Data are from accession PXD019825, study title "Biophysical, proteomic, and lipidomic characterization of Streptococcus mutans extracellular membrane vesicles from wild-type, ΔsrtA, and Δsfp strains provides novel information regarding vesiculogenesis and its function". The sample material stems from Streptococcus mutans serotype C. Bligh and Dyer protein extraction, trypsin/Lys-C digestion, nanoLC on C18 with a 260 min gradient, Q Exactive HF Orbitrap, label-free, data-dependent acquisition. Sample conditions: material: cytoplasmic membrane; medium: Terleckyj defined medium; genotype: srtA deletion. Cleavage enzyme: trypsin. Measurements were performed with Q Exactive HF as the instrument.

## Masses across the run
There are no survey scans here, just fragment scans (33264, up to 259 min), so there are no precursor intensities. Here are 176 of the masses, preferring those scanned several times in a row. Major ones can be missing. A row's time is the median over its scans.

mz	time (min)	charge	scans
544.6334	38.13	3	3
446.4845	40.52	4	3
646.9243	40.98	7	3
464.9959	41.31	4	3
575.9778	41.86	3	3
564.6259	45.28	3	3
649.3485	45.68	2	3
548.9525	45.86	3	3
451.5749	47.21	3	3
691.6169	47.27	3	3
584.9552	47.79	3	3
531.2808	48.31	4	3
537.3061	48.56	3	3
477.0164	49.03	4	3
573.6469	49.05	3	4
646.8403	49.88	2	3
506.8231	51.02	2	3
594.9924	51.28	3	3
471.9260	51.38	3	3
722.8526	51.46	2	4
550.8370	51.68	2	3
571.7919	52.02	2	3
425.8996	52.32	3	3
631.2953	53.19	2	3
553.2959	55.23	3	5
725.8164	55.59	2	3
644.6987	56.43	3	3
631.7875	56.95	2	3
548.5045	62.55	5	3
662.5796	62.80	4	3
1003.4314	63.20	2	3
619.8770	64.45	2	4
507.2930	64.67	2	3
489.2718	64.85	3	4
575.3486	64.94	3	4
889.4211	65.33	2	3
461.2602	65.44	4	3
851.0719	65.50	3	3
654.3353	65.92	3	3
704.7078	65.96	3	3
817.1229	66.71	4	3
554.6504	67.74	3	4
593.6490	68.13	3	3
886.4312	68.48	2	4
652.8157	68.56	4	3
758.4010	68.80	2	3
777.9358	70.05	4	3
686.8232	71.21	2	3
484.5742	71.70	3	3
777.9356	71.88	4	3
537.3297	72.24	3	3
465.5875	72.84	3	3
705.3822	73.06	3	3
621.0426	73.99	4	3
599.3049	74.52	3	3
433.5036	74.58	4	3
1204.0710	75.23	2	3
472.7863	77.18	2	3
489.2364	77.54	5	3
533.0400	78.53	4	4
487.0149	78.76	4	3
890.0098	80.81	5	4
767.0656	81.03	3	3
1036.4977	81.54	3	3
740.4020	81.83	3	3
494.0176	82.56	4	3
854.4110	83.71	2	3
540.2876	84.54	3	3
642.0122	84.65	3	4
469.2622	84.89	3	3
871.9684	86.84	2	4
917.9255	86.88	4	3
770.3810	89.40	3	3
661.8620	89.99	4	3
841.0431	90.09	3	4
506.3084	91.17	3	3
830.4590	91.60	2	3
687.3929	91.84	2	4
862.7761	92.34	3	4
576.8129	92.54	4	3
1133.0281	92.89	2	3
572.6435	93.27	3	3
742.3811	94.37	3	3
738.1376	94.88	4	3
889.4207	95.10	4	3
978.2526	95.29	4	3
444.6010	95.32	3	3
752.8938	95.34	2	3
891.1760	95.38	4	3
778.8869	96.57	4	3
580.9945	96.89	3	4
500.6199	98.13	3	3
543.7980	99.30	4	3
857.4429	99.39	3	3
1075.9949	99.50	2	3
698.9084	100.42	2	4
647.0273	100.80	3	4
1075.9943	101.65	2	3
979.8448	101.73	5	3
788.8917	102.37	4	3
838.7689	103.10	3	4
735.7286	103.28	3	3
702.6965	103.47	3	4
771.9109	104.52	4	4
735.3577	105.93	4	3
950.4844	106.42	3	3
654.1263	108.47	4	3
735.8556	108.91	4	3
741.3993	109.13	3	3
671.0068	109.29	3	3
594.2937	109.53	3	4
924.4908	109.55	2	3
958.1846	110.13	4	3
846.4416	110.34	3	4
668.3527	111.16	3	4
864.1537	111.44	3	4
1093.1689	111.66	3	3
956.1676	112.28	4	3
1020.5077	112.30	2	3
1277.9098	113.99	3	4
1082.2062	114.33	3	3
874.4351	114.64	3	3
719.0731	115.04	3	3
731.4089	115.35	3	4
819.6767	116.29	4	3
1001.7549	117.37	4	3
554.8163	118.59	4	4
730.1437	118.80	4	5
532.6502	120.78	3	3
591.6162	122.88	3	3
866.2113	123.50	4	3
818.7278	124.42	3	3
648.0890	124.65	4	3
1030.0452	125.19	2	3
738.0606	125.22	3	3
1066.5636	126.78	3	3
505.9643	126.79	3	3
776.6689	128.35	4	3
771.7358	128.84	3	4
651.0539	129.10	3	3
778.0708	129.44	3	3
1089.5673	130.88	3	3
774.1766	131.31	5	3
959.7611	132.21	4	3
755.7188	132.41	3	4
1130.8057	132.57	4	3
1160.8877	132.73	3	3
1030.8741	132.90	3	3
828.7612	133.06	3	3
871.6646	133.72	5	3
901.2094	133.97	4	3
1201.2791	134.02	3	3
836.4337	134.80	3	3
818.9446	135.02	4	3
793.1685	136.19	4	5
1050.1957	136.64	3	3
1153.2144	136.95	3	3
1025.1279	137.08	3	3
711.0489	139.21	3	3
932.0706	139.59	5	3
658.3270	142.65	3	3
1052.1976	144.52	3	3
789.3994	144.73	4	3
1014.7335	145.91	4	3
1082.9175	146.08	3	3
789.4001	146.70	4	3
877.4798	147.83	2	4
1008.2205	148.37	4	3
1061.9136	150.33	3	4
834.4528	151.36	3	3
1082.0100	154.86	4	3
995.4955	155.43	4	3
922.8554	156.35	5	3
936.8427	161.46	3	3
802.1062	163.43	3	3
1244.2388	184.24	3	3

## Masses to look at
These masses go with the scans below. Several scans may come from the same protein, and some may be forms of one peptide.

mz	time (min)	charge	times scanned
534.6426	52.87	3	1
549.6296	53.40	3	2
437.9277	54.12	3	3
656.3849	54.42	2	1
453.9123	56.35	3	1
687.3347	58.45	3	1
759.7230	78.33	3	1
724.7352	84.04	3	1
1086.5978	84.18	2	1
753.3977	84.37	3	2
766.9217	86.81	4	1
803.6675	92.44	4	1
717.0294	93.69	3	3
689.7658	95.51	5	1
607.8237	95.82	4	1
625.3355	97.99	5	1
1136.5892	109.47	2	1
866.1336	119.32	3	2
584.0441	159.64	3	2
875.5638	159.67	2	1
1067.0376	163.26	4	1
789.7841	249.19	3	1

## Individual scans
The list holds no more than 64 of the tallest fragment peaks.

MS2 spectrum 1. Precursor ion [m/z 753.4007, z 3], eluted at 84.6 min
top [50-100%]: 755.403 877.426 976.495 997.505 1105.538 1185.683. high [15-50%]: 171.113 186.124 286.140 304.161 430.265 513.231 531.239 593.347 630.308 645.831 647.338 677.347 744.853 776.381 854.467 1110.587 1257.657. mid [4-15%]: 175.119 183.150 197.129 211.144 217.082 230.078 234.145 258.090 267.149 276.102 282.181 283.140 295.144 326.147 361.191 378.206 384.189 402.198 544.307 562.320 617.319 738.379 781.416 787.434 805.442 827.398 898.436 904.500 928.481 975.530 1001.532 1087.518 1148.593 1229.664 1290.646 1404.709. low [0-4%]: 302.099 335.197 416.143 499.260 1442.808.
Proposed peptide: VAAADRINADIFFVPNNPVSK, probability 0.99
Peak labels: {"b2": 171.113, "y2": 234.145, "int. PNN": 326.147, "y7^2": 378.206, "y4": 430.265, "b10^2": 499.260, "y5": 544.307, "y7-NH3": 738.379, "y7": 755.403, "y14^2": 781.416, "y8": 854.467, "b10": 997.505, "y9": 1001.532, "b11": 1110.587, "y10": 1148.593, "a12": 1229.664, "b12": 1257.657, "b13": 1404.709}
Likely also present: GIDADNVMSGIPLAVKDNISTK/3 at m/z 753.39, with b3 286.140, y5 562.320, y6 677.347, y7 805.442, y11 1185.683

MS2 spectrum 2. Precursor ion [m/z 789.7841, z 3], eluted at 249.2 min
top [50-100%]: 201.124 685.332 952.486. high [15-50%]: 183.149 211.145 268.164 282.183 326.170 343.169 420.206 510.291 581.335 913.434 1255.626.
Proposed peptide: DLPLAAANM(+15.99)PGIVFGLIAAITALV, probability 0.60
Peak labels: {"int. LP-CO": 183.149, "a2": 201.124, "int. LP": 211.145, "int. PGI": 268.164, "int. PLA": 282.183, "b3": 326.170, "b5": 510.291, "b6": 581.335, "b9": 913.434}

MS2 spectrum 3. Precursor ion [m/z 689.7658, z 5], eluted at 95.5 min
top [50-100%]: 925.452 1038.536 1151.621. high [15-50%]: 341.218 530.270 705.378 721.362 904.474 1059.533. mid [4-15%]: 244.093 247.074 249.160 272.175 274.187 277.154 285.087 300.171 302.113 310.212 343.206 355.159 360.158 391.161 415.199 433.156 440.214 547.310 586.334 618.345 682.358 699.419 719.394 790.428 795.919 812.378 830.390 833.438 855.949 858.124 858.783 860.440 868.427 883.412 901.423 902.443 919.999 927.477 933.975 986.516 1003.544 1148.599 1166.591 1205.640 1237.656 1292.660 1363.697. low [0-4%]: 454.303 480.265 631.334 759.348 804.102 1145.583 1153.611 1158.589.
Proposed peptide: LTLWDMIYINETIKPETPKVPEQPQHPAR, probability 0.90
Peak labels: {"b3-H2O": 310.212, "y3": 343.206, "int. PEQ": 355.159, "int. DMI": 360.158, "int. LWD": 415.199, "int. WDM": 433.156, "y4": 480.265, "y9^2": 530.270, "y6": 705.378, "y7": 833.438, "y15^2": 855.949, "y22^3": 858.124, "y16^2": 919.999, "y9": 1059.533, "y20^2": 1148.599, "y10": 1158.589}

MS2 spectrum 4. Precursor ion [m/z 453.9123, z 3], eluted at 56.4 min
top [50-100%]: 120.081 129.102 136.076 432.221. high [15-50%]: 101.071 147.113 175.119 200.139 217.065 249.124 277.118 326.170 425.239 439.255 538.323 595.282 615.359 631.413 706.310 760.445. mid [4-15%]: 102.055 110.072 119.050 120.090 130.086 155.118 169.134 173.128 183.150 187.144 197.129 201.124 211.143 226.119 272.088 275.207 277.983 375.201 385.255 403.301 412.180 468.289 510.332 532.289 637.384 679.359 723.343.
Proposed peptide: LPVEVVQYGAER, probability 0.99
Peak labels: {"immonium Q": 101.071, "immonium E": 102.055, "immonium Y": 136.076, "y1": 175.119, "a2": 183.150, "b2": 211.143, "int. PVE": 326.170, "y3": 375.201, "int. PVEV": 425.239, "y4": 432.221, "b4": 439.255, "a5": 510.332, "b5": 538.323, "y5": 595.282, "b6": 637.384, "y6-NH3": 706.310, "y6": 723.343}

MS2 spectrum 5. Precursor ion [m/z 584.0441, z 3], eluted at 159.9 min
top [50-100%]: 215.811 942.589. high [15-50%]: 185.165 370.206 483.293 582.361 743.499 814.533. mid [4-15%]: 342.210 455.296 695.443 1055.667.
Proposed peptide: VIGAGALLIGAAGLLSLIK, probability 0.90
Peak labels: {"a2": 185.165, "b7": 582.361, "b8": 695.443, "y7": 743.499, "y8": 814.533, "y10": 942.589, "y11": 1055.667}

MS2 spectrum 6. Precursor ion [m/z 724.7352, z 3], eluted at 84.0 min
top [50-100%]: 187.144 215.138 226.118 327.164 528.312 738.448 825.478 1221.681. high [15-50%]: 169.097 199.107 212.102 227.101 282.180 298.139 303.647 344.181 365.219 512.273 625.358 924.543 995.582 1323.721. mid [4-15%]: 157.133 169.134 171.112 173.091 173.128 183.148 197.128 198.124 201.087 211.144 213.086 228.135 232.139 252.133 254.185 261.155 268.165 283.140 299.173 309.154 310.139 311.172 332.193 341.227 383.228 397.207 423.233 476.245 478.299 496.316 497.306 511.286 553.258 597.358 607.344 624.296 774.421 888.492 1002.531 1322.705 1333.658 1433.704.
Proposed peptide: TLEPAIPQTPEAVSPLPVANK, probability 0.99
Peak labels: {"int. PA": 169.097, "int. AV": 171.112, "int. EA-CO": 173.091, "int. IP-CO": 183.148, "a2": 187.144, "b2-H2O": 197.128, "int. PQ-CO": 198.124, "int. TP": 199.107, "int. EA": 201.087, "int. IP": 211.144, "b2": 215.138, "int. PQ": 226.118, "int. EP": 227.101, "y2": 261.155, "int. PVA": 268.165, "int. PAI": 282.180, "int. EPA": 298.139, "int. PQT-H2O": 309.154, "int. PQT": 327.164, "y3": 332.193, "b3": 344.181, "int. PEAV": 397.207, "int. PLPVA": 478.299, "y5-NH3": 511.286, "b5": 512.273, "y5": 528.312, "int. PQTPE": 553.258, "a6": 597.358, "b6-H2O": 607.344, "int. PQTPEA": 624.296, "b6": 625.358, "y7": 738.448, "y15^2": 774.421, "y8": 825.478, "y9": 924.543, "y10": 995.582, "y12": 1221.681}

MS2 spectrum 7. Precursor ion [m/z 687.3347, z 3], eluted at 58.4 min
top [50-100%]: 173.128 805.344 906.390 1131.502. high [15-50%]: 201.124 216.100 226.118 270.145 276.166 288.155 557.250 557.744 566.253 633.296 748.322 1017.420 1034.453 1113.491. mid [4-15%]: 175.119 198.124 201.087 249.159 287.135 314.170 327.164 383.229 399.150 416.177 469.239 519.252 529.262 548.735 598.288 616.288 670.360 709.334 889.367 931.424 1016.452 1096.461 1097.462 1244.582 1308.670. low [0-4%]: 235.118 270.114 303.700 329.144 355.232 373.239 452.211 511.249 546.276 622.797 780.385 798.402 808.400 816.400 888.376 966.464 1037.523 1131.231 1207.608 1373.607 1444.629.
Proposed peptide: SLSISQAELPQTGDNNETR, probability 0.99
Peak labels: {"a2": 173.128, "y1": 175.119, "int. PQ-CO": 198.124, "int. AE": 201.087, "b2": 201.124, "int. PQ": 226.118, "b3-H2O": 270.145, "y2": 276.166, "int. SQA": 287.135, "b3": 288.155, "int. AEL": 314.170, "int. PQT": 327.164, "int. QAE": 329.144, "b4-H2O": 383.229, "int. SQAE": 416.177, "y4": 519.252, "y10-H2O^2": 557.250, "y10-NH3^2": 557.744, "y10^2": 566.253, "y11^2": 622.797, "y5": 633.296, "y6": 748.322, "b8-H2O": 798.402, "y7": 805.344, "y8-H2O": 888.376, "y8-NH3": 889.367, "y8": 906.390, "y9-NH3": 1017.420, "y9": 1034.453, "y10-H2O": 1113.491, "y10": 1131.502, "y11": 1244.582}

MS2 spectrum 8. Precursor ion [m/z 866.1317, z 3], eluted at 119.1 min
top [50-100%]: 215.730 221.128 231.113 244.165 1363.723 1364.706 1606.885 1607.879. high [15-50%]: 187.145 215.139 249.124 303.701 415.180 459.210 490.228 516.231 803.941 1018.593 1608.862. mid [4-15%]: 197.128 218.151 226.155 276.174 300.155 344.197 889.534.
Proposed peptide: FTITDELGIPTYQVEGSIFKIPK, probability 0.60
Peak labels: {"int. TI-CO": 187.145, "int. TI-H2O": 197.128, "int. TI": 215.139, "a2": 221.128, "y2-H2O": 226.155, "b2-H2O": 231.113, "y2": 244.165, "b2": 249.124, "int. ELG": 300.155, "b3-H2O": 344.197, "int. DELG": 415.180, "int. ITDE": 459.210, "int. PTYQ": 490.228, "y14^2": 803.941, "y9": 1018.593, "y14": 1606.885, "y14 isotope": 1607.879}

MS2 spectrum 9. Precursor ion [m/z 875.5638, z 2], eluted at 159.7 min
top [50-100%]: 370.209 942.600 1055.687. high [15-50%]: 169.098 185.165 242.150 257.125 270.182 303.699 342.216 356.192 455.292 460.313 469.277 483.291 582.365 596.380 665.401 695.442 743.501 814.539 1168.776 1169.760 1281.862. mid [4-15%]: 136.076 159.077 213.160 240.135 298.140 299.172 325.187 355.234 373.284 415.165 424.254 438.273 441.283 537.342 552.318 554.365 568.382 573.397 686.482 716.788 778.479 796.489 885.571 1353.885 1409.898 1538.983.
Same neutral mass as scan 5, in a different charge state and at about the same time. The peaks in common include that scan's b7, b8, y7, y8, y10 and y11.
Proposed peptide: VIGAGALLIGAAGLLSLIK, probability 0.99
Peak labels: {"a2": 185.165, "b2": 213.160, "int. IGA": 242.150, "int. GAGA": 257.125, "b3": 270.182, "int. IGAG": 299.172, "int. GALL": 355.234, "y3": 373.284, "a6": 441.283, "y4": 460.313, "b6": 469.277, "a7": 554.365, "y5": 573.397, "b7": 582.365, "y6": 686.482, "b8": 695.442, "y7": 743.501, "y8": 814.539, "y9": 885.571, "y10": 942.600, "y11": 1055.687, "y12": 1168.776, "y13": 1281.862, "y15": 1409.898}

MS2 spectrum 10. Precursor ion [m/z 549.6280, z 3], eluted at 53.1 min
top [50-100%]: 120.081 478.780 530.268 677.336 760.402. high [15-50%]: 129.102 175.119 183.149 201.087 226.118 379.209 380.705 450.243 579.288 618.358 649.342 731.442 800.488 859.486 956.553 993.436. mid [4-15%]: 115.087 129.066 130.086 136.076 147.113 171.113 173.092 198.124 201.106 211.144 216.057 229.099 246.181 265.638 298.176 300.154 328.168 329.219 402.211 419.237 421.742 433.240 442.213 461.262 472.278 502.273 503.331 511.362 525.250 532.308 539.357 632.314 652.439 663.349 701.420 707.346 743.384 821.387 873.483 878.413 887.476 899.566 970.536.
Proposed peptide: RSSAQFPLPMVNTAK, probability 0.99
Peak labels: {"immonium F": 120.081, "y1-H2O": 129.102, "y1-NH3": 130.086, "y1": 147.113, "b5^2": 265.638, "int. PMV": 328.168, "y7^2": 380.705, "b4": 402.211, "y4": 433.240, "int. PMVN": 442.213, "a5": 502.273, "b5": 530.268, "y5": 532.308, "a6": 649.342, "y6": 663.349, "b6": 677.336, "y7": 760.402, "y8": 873.483, "b8": 887.476, "y9": 970.536}

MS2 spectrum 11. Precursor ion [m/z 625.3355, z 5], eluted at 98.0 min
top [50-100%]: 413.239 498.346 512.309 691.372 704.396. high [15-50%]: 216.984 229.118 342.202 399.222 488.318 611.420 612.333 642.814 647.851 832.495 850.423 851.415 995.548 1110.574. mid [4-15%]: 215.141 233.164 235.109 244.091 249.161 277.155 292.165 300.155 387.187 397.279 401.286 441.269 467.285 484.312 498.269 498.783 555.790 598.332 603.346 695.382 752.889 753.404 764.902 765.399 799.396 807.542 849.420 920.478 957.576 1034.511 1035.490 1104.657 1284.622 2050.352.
Proposed peptide: unidentified

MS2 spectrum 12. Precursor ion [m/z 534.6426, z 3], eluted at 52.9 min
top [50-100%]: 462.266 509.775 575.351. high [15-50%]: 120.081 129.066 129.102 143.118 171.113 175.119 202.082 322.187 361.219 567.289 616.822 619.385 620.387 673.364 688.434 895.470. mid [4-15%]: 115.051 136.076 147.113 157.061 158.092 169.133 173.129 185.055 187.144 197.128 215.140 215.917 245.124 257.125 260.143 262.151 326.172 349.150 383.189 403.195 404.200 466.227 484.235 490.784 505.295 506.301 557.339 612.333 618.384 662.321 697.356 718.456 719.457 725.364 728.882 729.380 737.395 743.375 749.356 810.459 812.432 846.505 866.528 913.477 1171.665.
Proposed peptide: AVMKPVEGTILTVSR via the M+1 peak, probability 0.90
Peak labels: {"a2": 143.118, "y1-NH3": 158.092, "int. PV-CO": 169.133, "b2": 171.113, "y1": 175.119, "int. TI-CO": 187.144, "int. PV": 197.128, "int. TI": 215.140, "y2-NH3": 245.124, "int. MK": 260.143, "y2": 262.151, "int. PVE": 326.172, "y3": 361.219, "int. PVEG": 383.189, "y4": 462.266, "y5-H2O": 557.339, "y5": 575.351, "b12-NH3^2": 612.333, "y6": 688.434, "b7-H2O": 737.395, "b8": 812.432, "y8": 846.505, "b9-H2O": 895.470, "b9": 913.477, "y11": 1171.665}

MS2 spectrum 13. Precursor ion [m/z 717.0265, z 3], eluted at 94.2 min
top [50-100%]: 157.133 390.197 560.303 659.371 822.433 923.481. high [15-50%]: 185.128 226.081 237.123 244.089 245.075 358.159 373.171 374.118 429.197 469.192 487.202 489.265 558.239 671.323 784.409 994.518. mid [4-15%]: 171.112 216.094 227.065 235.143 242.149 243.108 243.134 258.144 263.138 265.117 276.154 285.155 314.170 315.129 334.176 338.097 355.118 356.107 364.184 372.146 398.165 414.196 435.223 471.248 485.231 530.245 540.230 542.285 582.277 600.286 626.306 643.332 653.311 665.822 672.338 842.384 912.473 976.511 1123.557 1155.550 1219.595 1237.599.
Proposed peptide: ALEDELLQNEATYVAVNEK, probability 0.99
Peak labels: {"a2": 157.133, "int. VA": 171.112, "b2": 185.128, "int. ED-H2O": 227.065, "int. YV-CO": 235.143, "int. TY-CO": 237.123, "int. LQ": 242.149, "int. QN": 243.108, "int. LE": 243.134, "int. ED": 245.075, "y2-H2O": 258.144, "int. YV": 263.138, "int. TY": 265.117, "y2": 276.154, "int. AVN": 285.155, "b3": 314.170, "int. NEA": 315.129, "int. YVA": 334.176, "int. EDE-H2O": 356.107, "int. LED": 358.159, "int. TYV": 364.184, "y3-NH3": 373.171, "int. EDE": 374.118, "y3": 390.197, "int. AVNE": 414.196, "b4": 429.197, "int. ATYV": 435.223, "int. LQNE": 485.231, "int. LEDE": 487.202, "y4": 489.265, "a5": 530.245, "b5-H2O": 540.230, "b5": 558.239, "y5": 560.303, "a6": 643.332, "b6-H2O": 653.311, "y6": 659.371, "b6": 671.323, "b7": 784.409, "y7": 822.433, "b8": 912.473, "y8": 923.481, "y9-H2O": 976.511, "y9": 994.518, "y10": 1123.557, "b10": 1155.550, "y11-H2O": 1219.595, "y11": 1237.599}

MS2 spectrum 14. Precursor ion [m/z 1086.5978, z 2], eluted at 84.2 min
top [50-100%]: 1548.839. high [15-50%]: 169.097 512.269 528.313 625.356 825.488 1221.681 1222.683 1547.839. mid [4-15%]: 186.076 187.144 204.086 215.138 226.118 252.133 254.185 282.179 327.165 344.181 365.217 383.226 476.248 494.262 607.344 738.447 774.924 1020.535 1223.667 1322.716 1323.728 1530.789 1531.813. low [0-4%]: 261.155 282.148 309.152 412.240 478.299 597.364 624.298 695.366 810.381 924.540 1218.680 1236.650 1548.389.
Same neutral mass as scan 6, in a different charge state and at about the same time. Recurring here: that scan's b5, b6, y2, y5, y7, y8, y9 and y12.
Proposed peptide: TLEPAIPQTPEAVSPLPVANK, probability 0.99
Peak labels: {"a2": 187.144, "b2": 215.138, "y2": 261.155, "int. PAI": 282.179, "int. PQT-H2O": 309.152, "int. PQT": 327.165, "b3": 344.181, "int. PLPVA": 478.299, "b5-H2O": 494.262, "b5": 512.269, "y5": 528.313, "b6-H2O": 607.344, "int. PQTPEA": 624.298, "b6": 625.356, "y7": 738.447, "y8": 825.488, "y9": 924.540, "y12": 1221.681, "y13": 1322.716, "y15-NH3": 1530.789, "b15": 1531.813, "y15": 1547.839}

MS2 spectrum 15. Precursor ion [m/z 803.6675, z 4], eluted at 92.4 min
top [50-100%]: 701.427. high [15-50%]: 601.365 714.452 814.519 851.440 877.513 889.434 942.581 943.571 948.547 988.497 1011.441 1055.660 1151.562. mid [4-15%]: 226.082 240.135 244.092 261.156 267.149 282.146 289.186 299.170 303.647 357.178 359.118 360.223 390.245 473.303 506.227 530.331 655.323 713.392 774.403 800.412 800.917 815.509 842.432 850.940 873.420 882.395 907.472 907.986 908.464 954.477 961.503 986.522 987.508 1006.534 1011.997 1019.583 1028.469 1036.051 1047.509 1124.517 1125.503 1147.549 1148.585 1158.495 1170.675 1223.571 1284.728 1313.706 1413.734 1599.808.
Proposed peptide: QAVDENKNEIVSALTGEENDLQLPTLSKR, probability 0.50; QAVDENKNELVSALTGEENDLQLPTLSKR, probability 0.50
Peak labels (top candidate): {"int. EN-H2O": 226.082, "int. EN": 244.092, "b3-NH3": 282.146, "b3": 299.170, "int. NEI": 357.178, "int. DEN": 359.118, "y3": 390.245, "b9-NH3^2": 506.227, "b12-H2O^2": 655.323, "y6": 701.427, "y14^2": 800.412, "y14^2 isotope": 800.917, "y7": 814.519, "y15-NH3^2": 842.432, "y15^2": 850.940, "y15^2 isotope": 851.440, "b8-NH3": 882.395, "y16^2": 907.472, "y8": 942.581, "y18^2": 986.522, "b9-NH3": 1011.441, "b9": 1028.469, "y19^2": 1036.051, "y9": 1055.660, "b10-NH3": 1124.517, "y21-NH3^2": 1148.585, "y10": 1170.675, "b11-NH3": 1223.571, "y11": 1284.728, "y14": 1599.808}
Likely also present: KNNVASVTFADNEAAYLAGIAAAK/3 at m/z 803.75, with y3 289.186, y4 360.223, y5 473.303, y6 530.331, y7 601.365, b7 713.392, y8 714.452, y9 877.513, y10 948.547, b9 961.503, y11 1019.583

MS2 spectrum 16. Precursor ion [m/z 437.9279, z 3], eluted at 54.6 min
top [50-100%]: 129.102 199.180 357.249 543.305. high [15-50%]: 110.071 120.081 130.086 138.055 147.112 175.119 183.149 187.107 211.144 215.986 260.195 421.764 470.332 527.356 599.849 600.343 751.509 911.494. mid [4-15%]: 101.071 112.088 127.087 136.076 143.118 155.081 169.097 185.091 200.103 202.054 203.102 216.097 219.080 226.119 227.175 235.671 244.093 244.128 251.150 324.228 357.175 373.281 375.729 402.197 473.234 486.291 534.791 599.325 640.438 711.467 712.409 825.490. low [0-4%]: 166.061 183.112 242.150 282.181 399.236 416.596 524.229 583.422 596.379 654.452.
Proposed peptide: TTAQAQALGIPLK, probability 0.99
Peak labels: {"immonium Q": 101.071, "y1-H2O": 129.102, "y1-NH3": 130.086, "y1": 147.112, "b2-H2O": 185.091, "b2": 203.102, "y4^2": 235.671, "int. ALG": 242.150, "y2": 260.195, "int. IPL": 324.228, "y3": 357.249, "b4": 402.197, "y4": 470.332, "b5": 473.234, "y5": 527.356, "y6": 640.438}

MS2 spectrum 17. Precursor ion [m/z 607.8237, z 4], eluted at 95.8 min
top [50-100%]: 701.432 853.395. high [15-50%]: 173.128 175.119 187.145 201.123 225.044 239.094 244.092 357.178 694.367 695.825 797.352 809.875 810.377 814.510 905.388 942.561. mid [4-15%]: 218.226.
Proposed peptide: NEIVSALTGEENDLQLPTLSKR via the M+1 peak, probability 0.45; NELVSALTGEENDLQLPTLSKR via the M+1 peak, probability 0.45
Peak labels (top candidate): {"y1": 175.119, "b2": 244.092, "b3": 357.178, "y6": 701.432, "y7": 814.510, "y8": 942.561}

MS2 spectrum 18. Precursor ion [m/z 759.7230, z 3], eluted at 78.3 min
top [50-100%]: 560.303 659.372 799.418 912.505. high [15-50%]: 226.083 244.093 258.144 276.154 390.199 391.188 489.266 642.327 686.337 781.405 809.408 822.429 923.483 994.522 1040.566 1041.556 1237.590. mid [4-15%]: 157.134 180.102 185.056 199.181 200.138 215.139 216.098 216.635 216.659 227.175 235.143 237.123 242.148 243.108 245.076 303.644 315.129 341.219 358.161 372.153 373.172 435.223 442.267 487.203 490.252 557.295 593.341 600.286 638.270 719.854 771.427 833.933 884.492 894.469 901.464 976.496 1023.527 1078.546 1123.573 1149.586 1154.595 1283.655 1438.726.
Against scan 13, the neutral mass is about 128.09 Da heavier. Shared peaks include that scan's y4, y5, y6, y7, y8, y9, y10 and y11. Moved by the same mass: that scan's b3 to 442.267 (b4 here), b4 to 557.295 (b5 here), b5 to 686.337 (b6 here), b6 to 799.418 (b7 here), b7 to 912.505 (b8 here).
Proposed peptide: KALEDELLQNEATYVAVNEK, probability 0.99
Peak labels: {"int. LL-CO": 199.181, "b2": 200.138, "int. NE-CO": 216.098, "int. NE-H2O": 226.083, "int. LL": 227.175, "int. LQ": 242.148, "int. QN": 243.108, "int. NE": 244.093, "int. ED": 245.076, "y2-H2O": 258.144, "y2": 276.154, "int. NEA": 315.129, "int. LED": 358.161, "int. QNE": 372.153, "y3-NH3": 373.172, "y3": 390.199, "int. ATYV": 435.223, "b4": 442.267, "int. LEDE": 487.203, "y4": 489.266, "b5": 557.295, "y5": 560.303, "b11^2": 642.327, "y6": 659.372, "b6": 686.337, "b13-NH3^2": 719.854, "a7": 771.427, "b7-H2O": 781.405, "b7": 799.418, "y7": 822.429, "b8": 912.505, "y8": 923.483, "y9-H2O": 976.496, "y9": 994.522, "b9-NH3": 1023.527, "b9": 1040.566, "y10": 1123.573, "b10": 1154.595, "y11": 1237.590, "b11": 1283.655, "b13-NH3": 1438.726}

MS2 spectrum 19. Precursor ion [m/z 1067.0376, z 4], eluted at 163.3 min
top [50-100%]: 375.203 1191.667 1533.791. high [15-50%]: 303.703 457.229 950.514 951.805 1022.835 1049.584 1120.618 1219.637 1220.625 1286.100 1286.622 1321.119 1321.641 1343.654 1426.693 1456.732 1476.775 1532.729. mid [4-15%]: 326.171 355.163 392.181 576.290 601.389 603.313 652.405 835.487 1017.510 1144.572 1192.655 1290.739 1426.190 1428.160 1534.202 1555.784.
Proposed peptide: NFIIDLDLGSIPDPIAFGN(+0.98)MLDHQVGVVEHGLFNGMVNR, probability 0.25; NFIIDLDLGSIPDPIAFGNMLDHQVGVVEHGLFN(+0.98)GMVNR, probability 0.15; NFIIDLDLGSIPDPIAFGNMLDHQ(+0.98)VGVVEHGLFNGMVNR, probability 0.10
Peak labels (top candidate): {"int. IPD": 326.171, "b3": 375.203, "int. IDLD": 457.229, "y5": 576.290, "b5": 603.313, "y10": 1144.572, "y23^2": 1286.100, "y24^2": 1321.641, "y26^2": 1426.693, "y28^2": 1532.729}

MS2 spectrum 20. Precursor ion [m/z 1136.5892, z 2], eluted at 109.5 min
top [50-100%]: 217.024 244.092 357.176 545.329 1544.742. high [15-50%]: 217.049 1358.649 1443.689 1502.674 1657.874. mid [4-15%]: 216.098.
Proposed peptide: NEIVSALTGEENDLQLPTLSK via the M+1 peak, probability 0.30; NELVSALTGEENDLQLPTLSK via the M+1 peak, probability 0.30
Peak labels (top candidate): {"a2": 216.098, "b2": 244.092, "b3": 357.176, "y5": 545.329, "y15": 1657.874}

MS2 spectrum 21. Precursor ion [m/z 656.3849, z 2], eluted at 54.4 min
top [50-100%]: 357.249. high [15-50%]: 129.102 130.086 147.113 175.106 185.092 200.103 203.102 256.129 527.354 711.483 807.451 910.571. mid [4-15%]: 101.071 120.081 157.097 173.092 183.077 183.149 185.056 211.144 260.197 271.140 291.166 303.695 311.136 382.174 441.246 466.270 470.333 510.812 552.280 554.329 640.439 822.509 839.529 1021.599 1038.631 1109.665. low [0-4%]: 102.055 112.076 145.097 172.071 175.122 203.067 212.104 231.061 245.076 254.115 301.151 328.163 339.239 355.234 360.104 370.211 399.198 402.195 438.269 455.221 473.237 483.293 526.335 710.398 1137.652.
The same neutral mass as scan 16, in a different charge state and at about the same time. The peaks in common include that scan's b4, b5, y1, y2, y3, y4, y5 and y6.
Proposed peptide: TTAQAQALGIPLK, probability 0.99
Peak labels: {"immonium Q": 101.071, "y1-H2O": 129.102, "y1-NH3": 130.086, "int. TA-CO": 145.097, "y1": 147.113, "int. TA": 173.092, "a2": 175.106, "int. IP-CO": 183.149, "b2-H2O": 185.092, "int. AQ": 200.103, "b2": 203.102, "int. IP": 211.144, "b3-H2O": 256.129, "y2": 260.197, "int. AQA": 271.140, "int. TAQ": 301.151, "int. QAQ": 328.163, "y3-H2O": 339.239, "int. ALGI": 355.234, "y3": 357.249, "int. QALG": 370.211, "int. AQAQ": 399.198, "b4": 402.195, "b5-H2O": 455.221, "y4": 470.333, "b5": 473.237, "y5": 527.354, "y6": 640.439, "y8-NH3": 822.509, "y8": 839.529, "y9": 910.571, "y10-NH3": 1021.599, "y10": 1038.631, "y11": 1109.665}

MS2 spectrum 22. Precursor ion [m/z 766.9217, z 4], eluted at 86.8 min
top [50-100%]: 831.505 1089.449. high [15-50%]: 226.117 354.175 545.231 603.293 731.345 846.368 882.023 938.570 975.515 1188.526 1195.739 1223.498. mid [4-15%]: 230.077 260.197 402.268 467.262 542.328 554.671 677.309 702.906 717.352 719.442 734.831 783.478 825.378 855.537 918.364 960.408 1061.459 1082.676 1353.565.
Proposed peptide: unknown

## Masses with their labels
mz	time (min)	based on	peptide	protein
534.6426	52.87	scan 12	AVMKPVEGTILTVSR via the M+1 peak	DAK2 domain-containing protein (A0AAX1K0X4)
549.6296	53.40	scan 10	RSSAQFPLPMVNTAK	DUF2079 domain-containing protein (A0AAX1K143)
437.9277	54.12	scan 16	TTAQAQALGIPLK	rpiA
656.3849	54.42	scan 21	TTAQAQALGIPLK	rpiA
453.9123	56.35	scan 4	LPVEVVQYGAER	rpiA
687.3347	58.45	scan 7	SLSISQAELPQTGDNNETR	dexA
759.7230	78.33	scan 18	KALEDELLQNEATYVAVNEK	DUF2079 domain-containing protein (A0AAX1K143)
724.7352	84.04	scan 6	TLEPAIPQTPEAVSPLPVANK	dexA
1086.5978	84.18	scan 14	TLEPAIPQTPEAVSPLPVANK	dexA
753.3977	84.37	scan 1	VAAADRINADIFFVPNNPVSK	PDZ domain-containing protein (A0AAX1K0X9)
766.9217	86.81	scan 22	not assigned	-
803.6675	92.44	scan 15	QAVDENKNEIVSALTGEENDLQLPTLSKR (I or L uncertain)	dexA
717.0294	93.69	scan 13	ALEDELLQNEATYVAVNEK	DUF2079 domain-containing protein (A0AAX1K143)
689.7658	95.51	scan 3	LTLWDMIYINETIKPETPKVPEQPQHPAR	dexA
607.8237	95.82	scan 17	NEIVSALTGEENDLQLPTLSKR via the M+1 peak (I or L uncertain)	dexA
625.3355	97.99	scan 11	not assigned	-
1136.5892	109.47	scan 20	NEIVSALTGEENDLQLPTLSK via the M+1 peak (only a guess)	dexA, if the peptide is right
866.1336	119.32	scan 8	FTITDELGIPTYQVEGSIFKIPK (uncertain)	LURP-one-related family protein (Q8DV58), if the peptide is right
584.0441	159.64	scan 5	VIGAGALLIGAAGLLSLIK	dexA
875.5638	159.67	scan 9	VIGAGALLIGAAGLLSLIK	dexA
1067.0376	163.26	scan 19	NFIIDLDLGSIPDPIAFGN(+0.98)MLDHQVGVVEHGLFNGMVNR (only a guess)	rpiA, if the peptide is right
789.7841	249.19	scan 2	DLPLAAANM(+15.99)PGIVFGLIAAITALV (uncertain)	Integral membrane protein (A0AAX1K4X4), if the peptide is right

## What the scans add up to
- Scans 3, 5, 6, 7, 9, 14, 15 and 17: 6 peptides of Dextranase (dexA, Q54443). These scans cover residues 724-821 and 827-845 of its 850 residues. Scan 20 may belong here too.
- Scans 4, 16 and 21: 2 peptides of Ribose-5-phosphate isomerase A (rpiA, Q8DTT9). These scans cover residues 57-69 and 132-143 of its 225 residues. Scan 19 may belong here too.
- Scans 10, 13 and 18: 3 peptides of DUF2079 domain-containing protein (IGS65_007160, A0AAX1K143). These scans cover residues 452-466 and 471-490 of its 523 residues.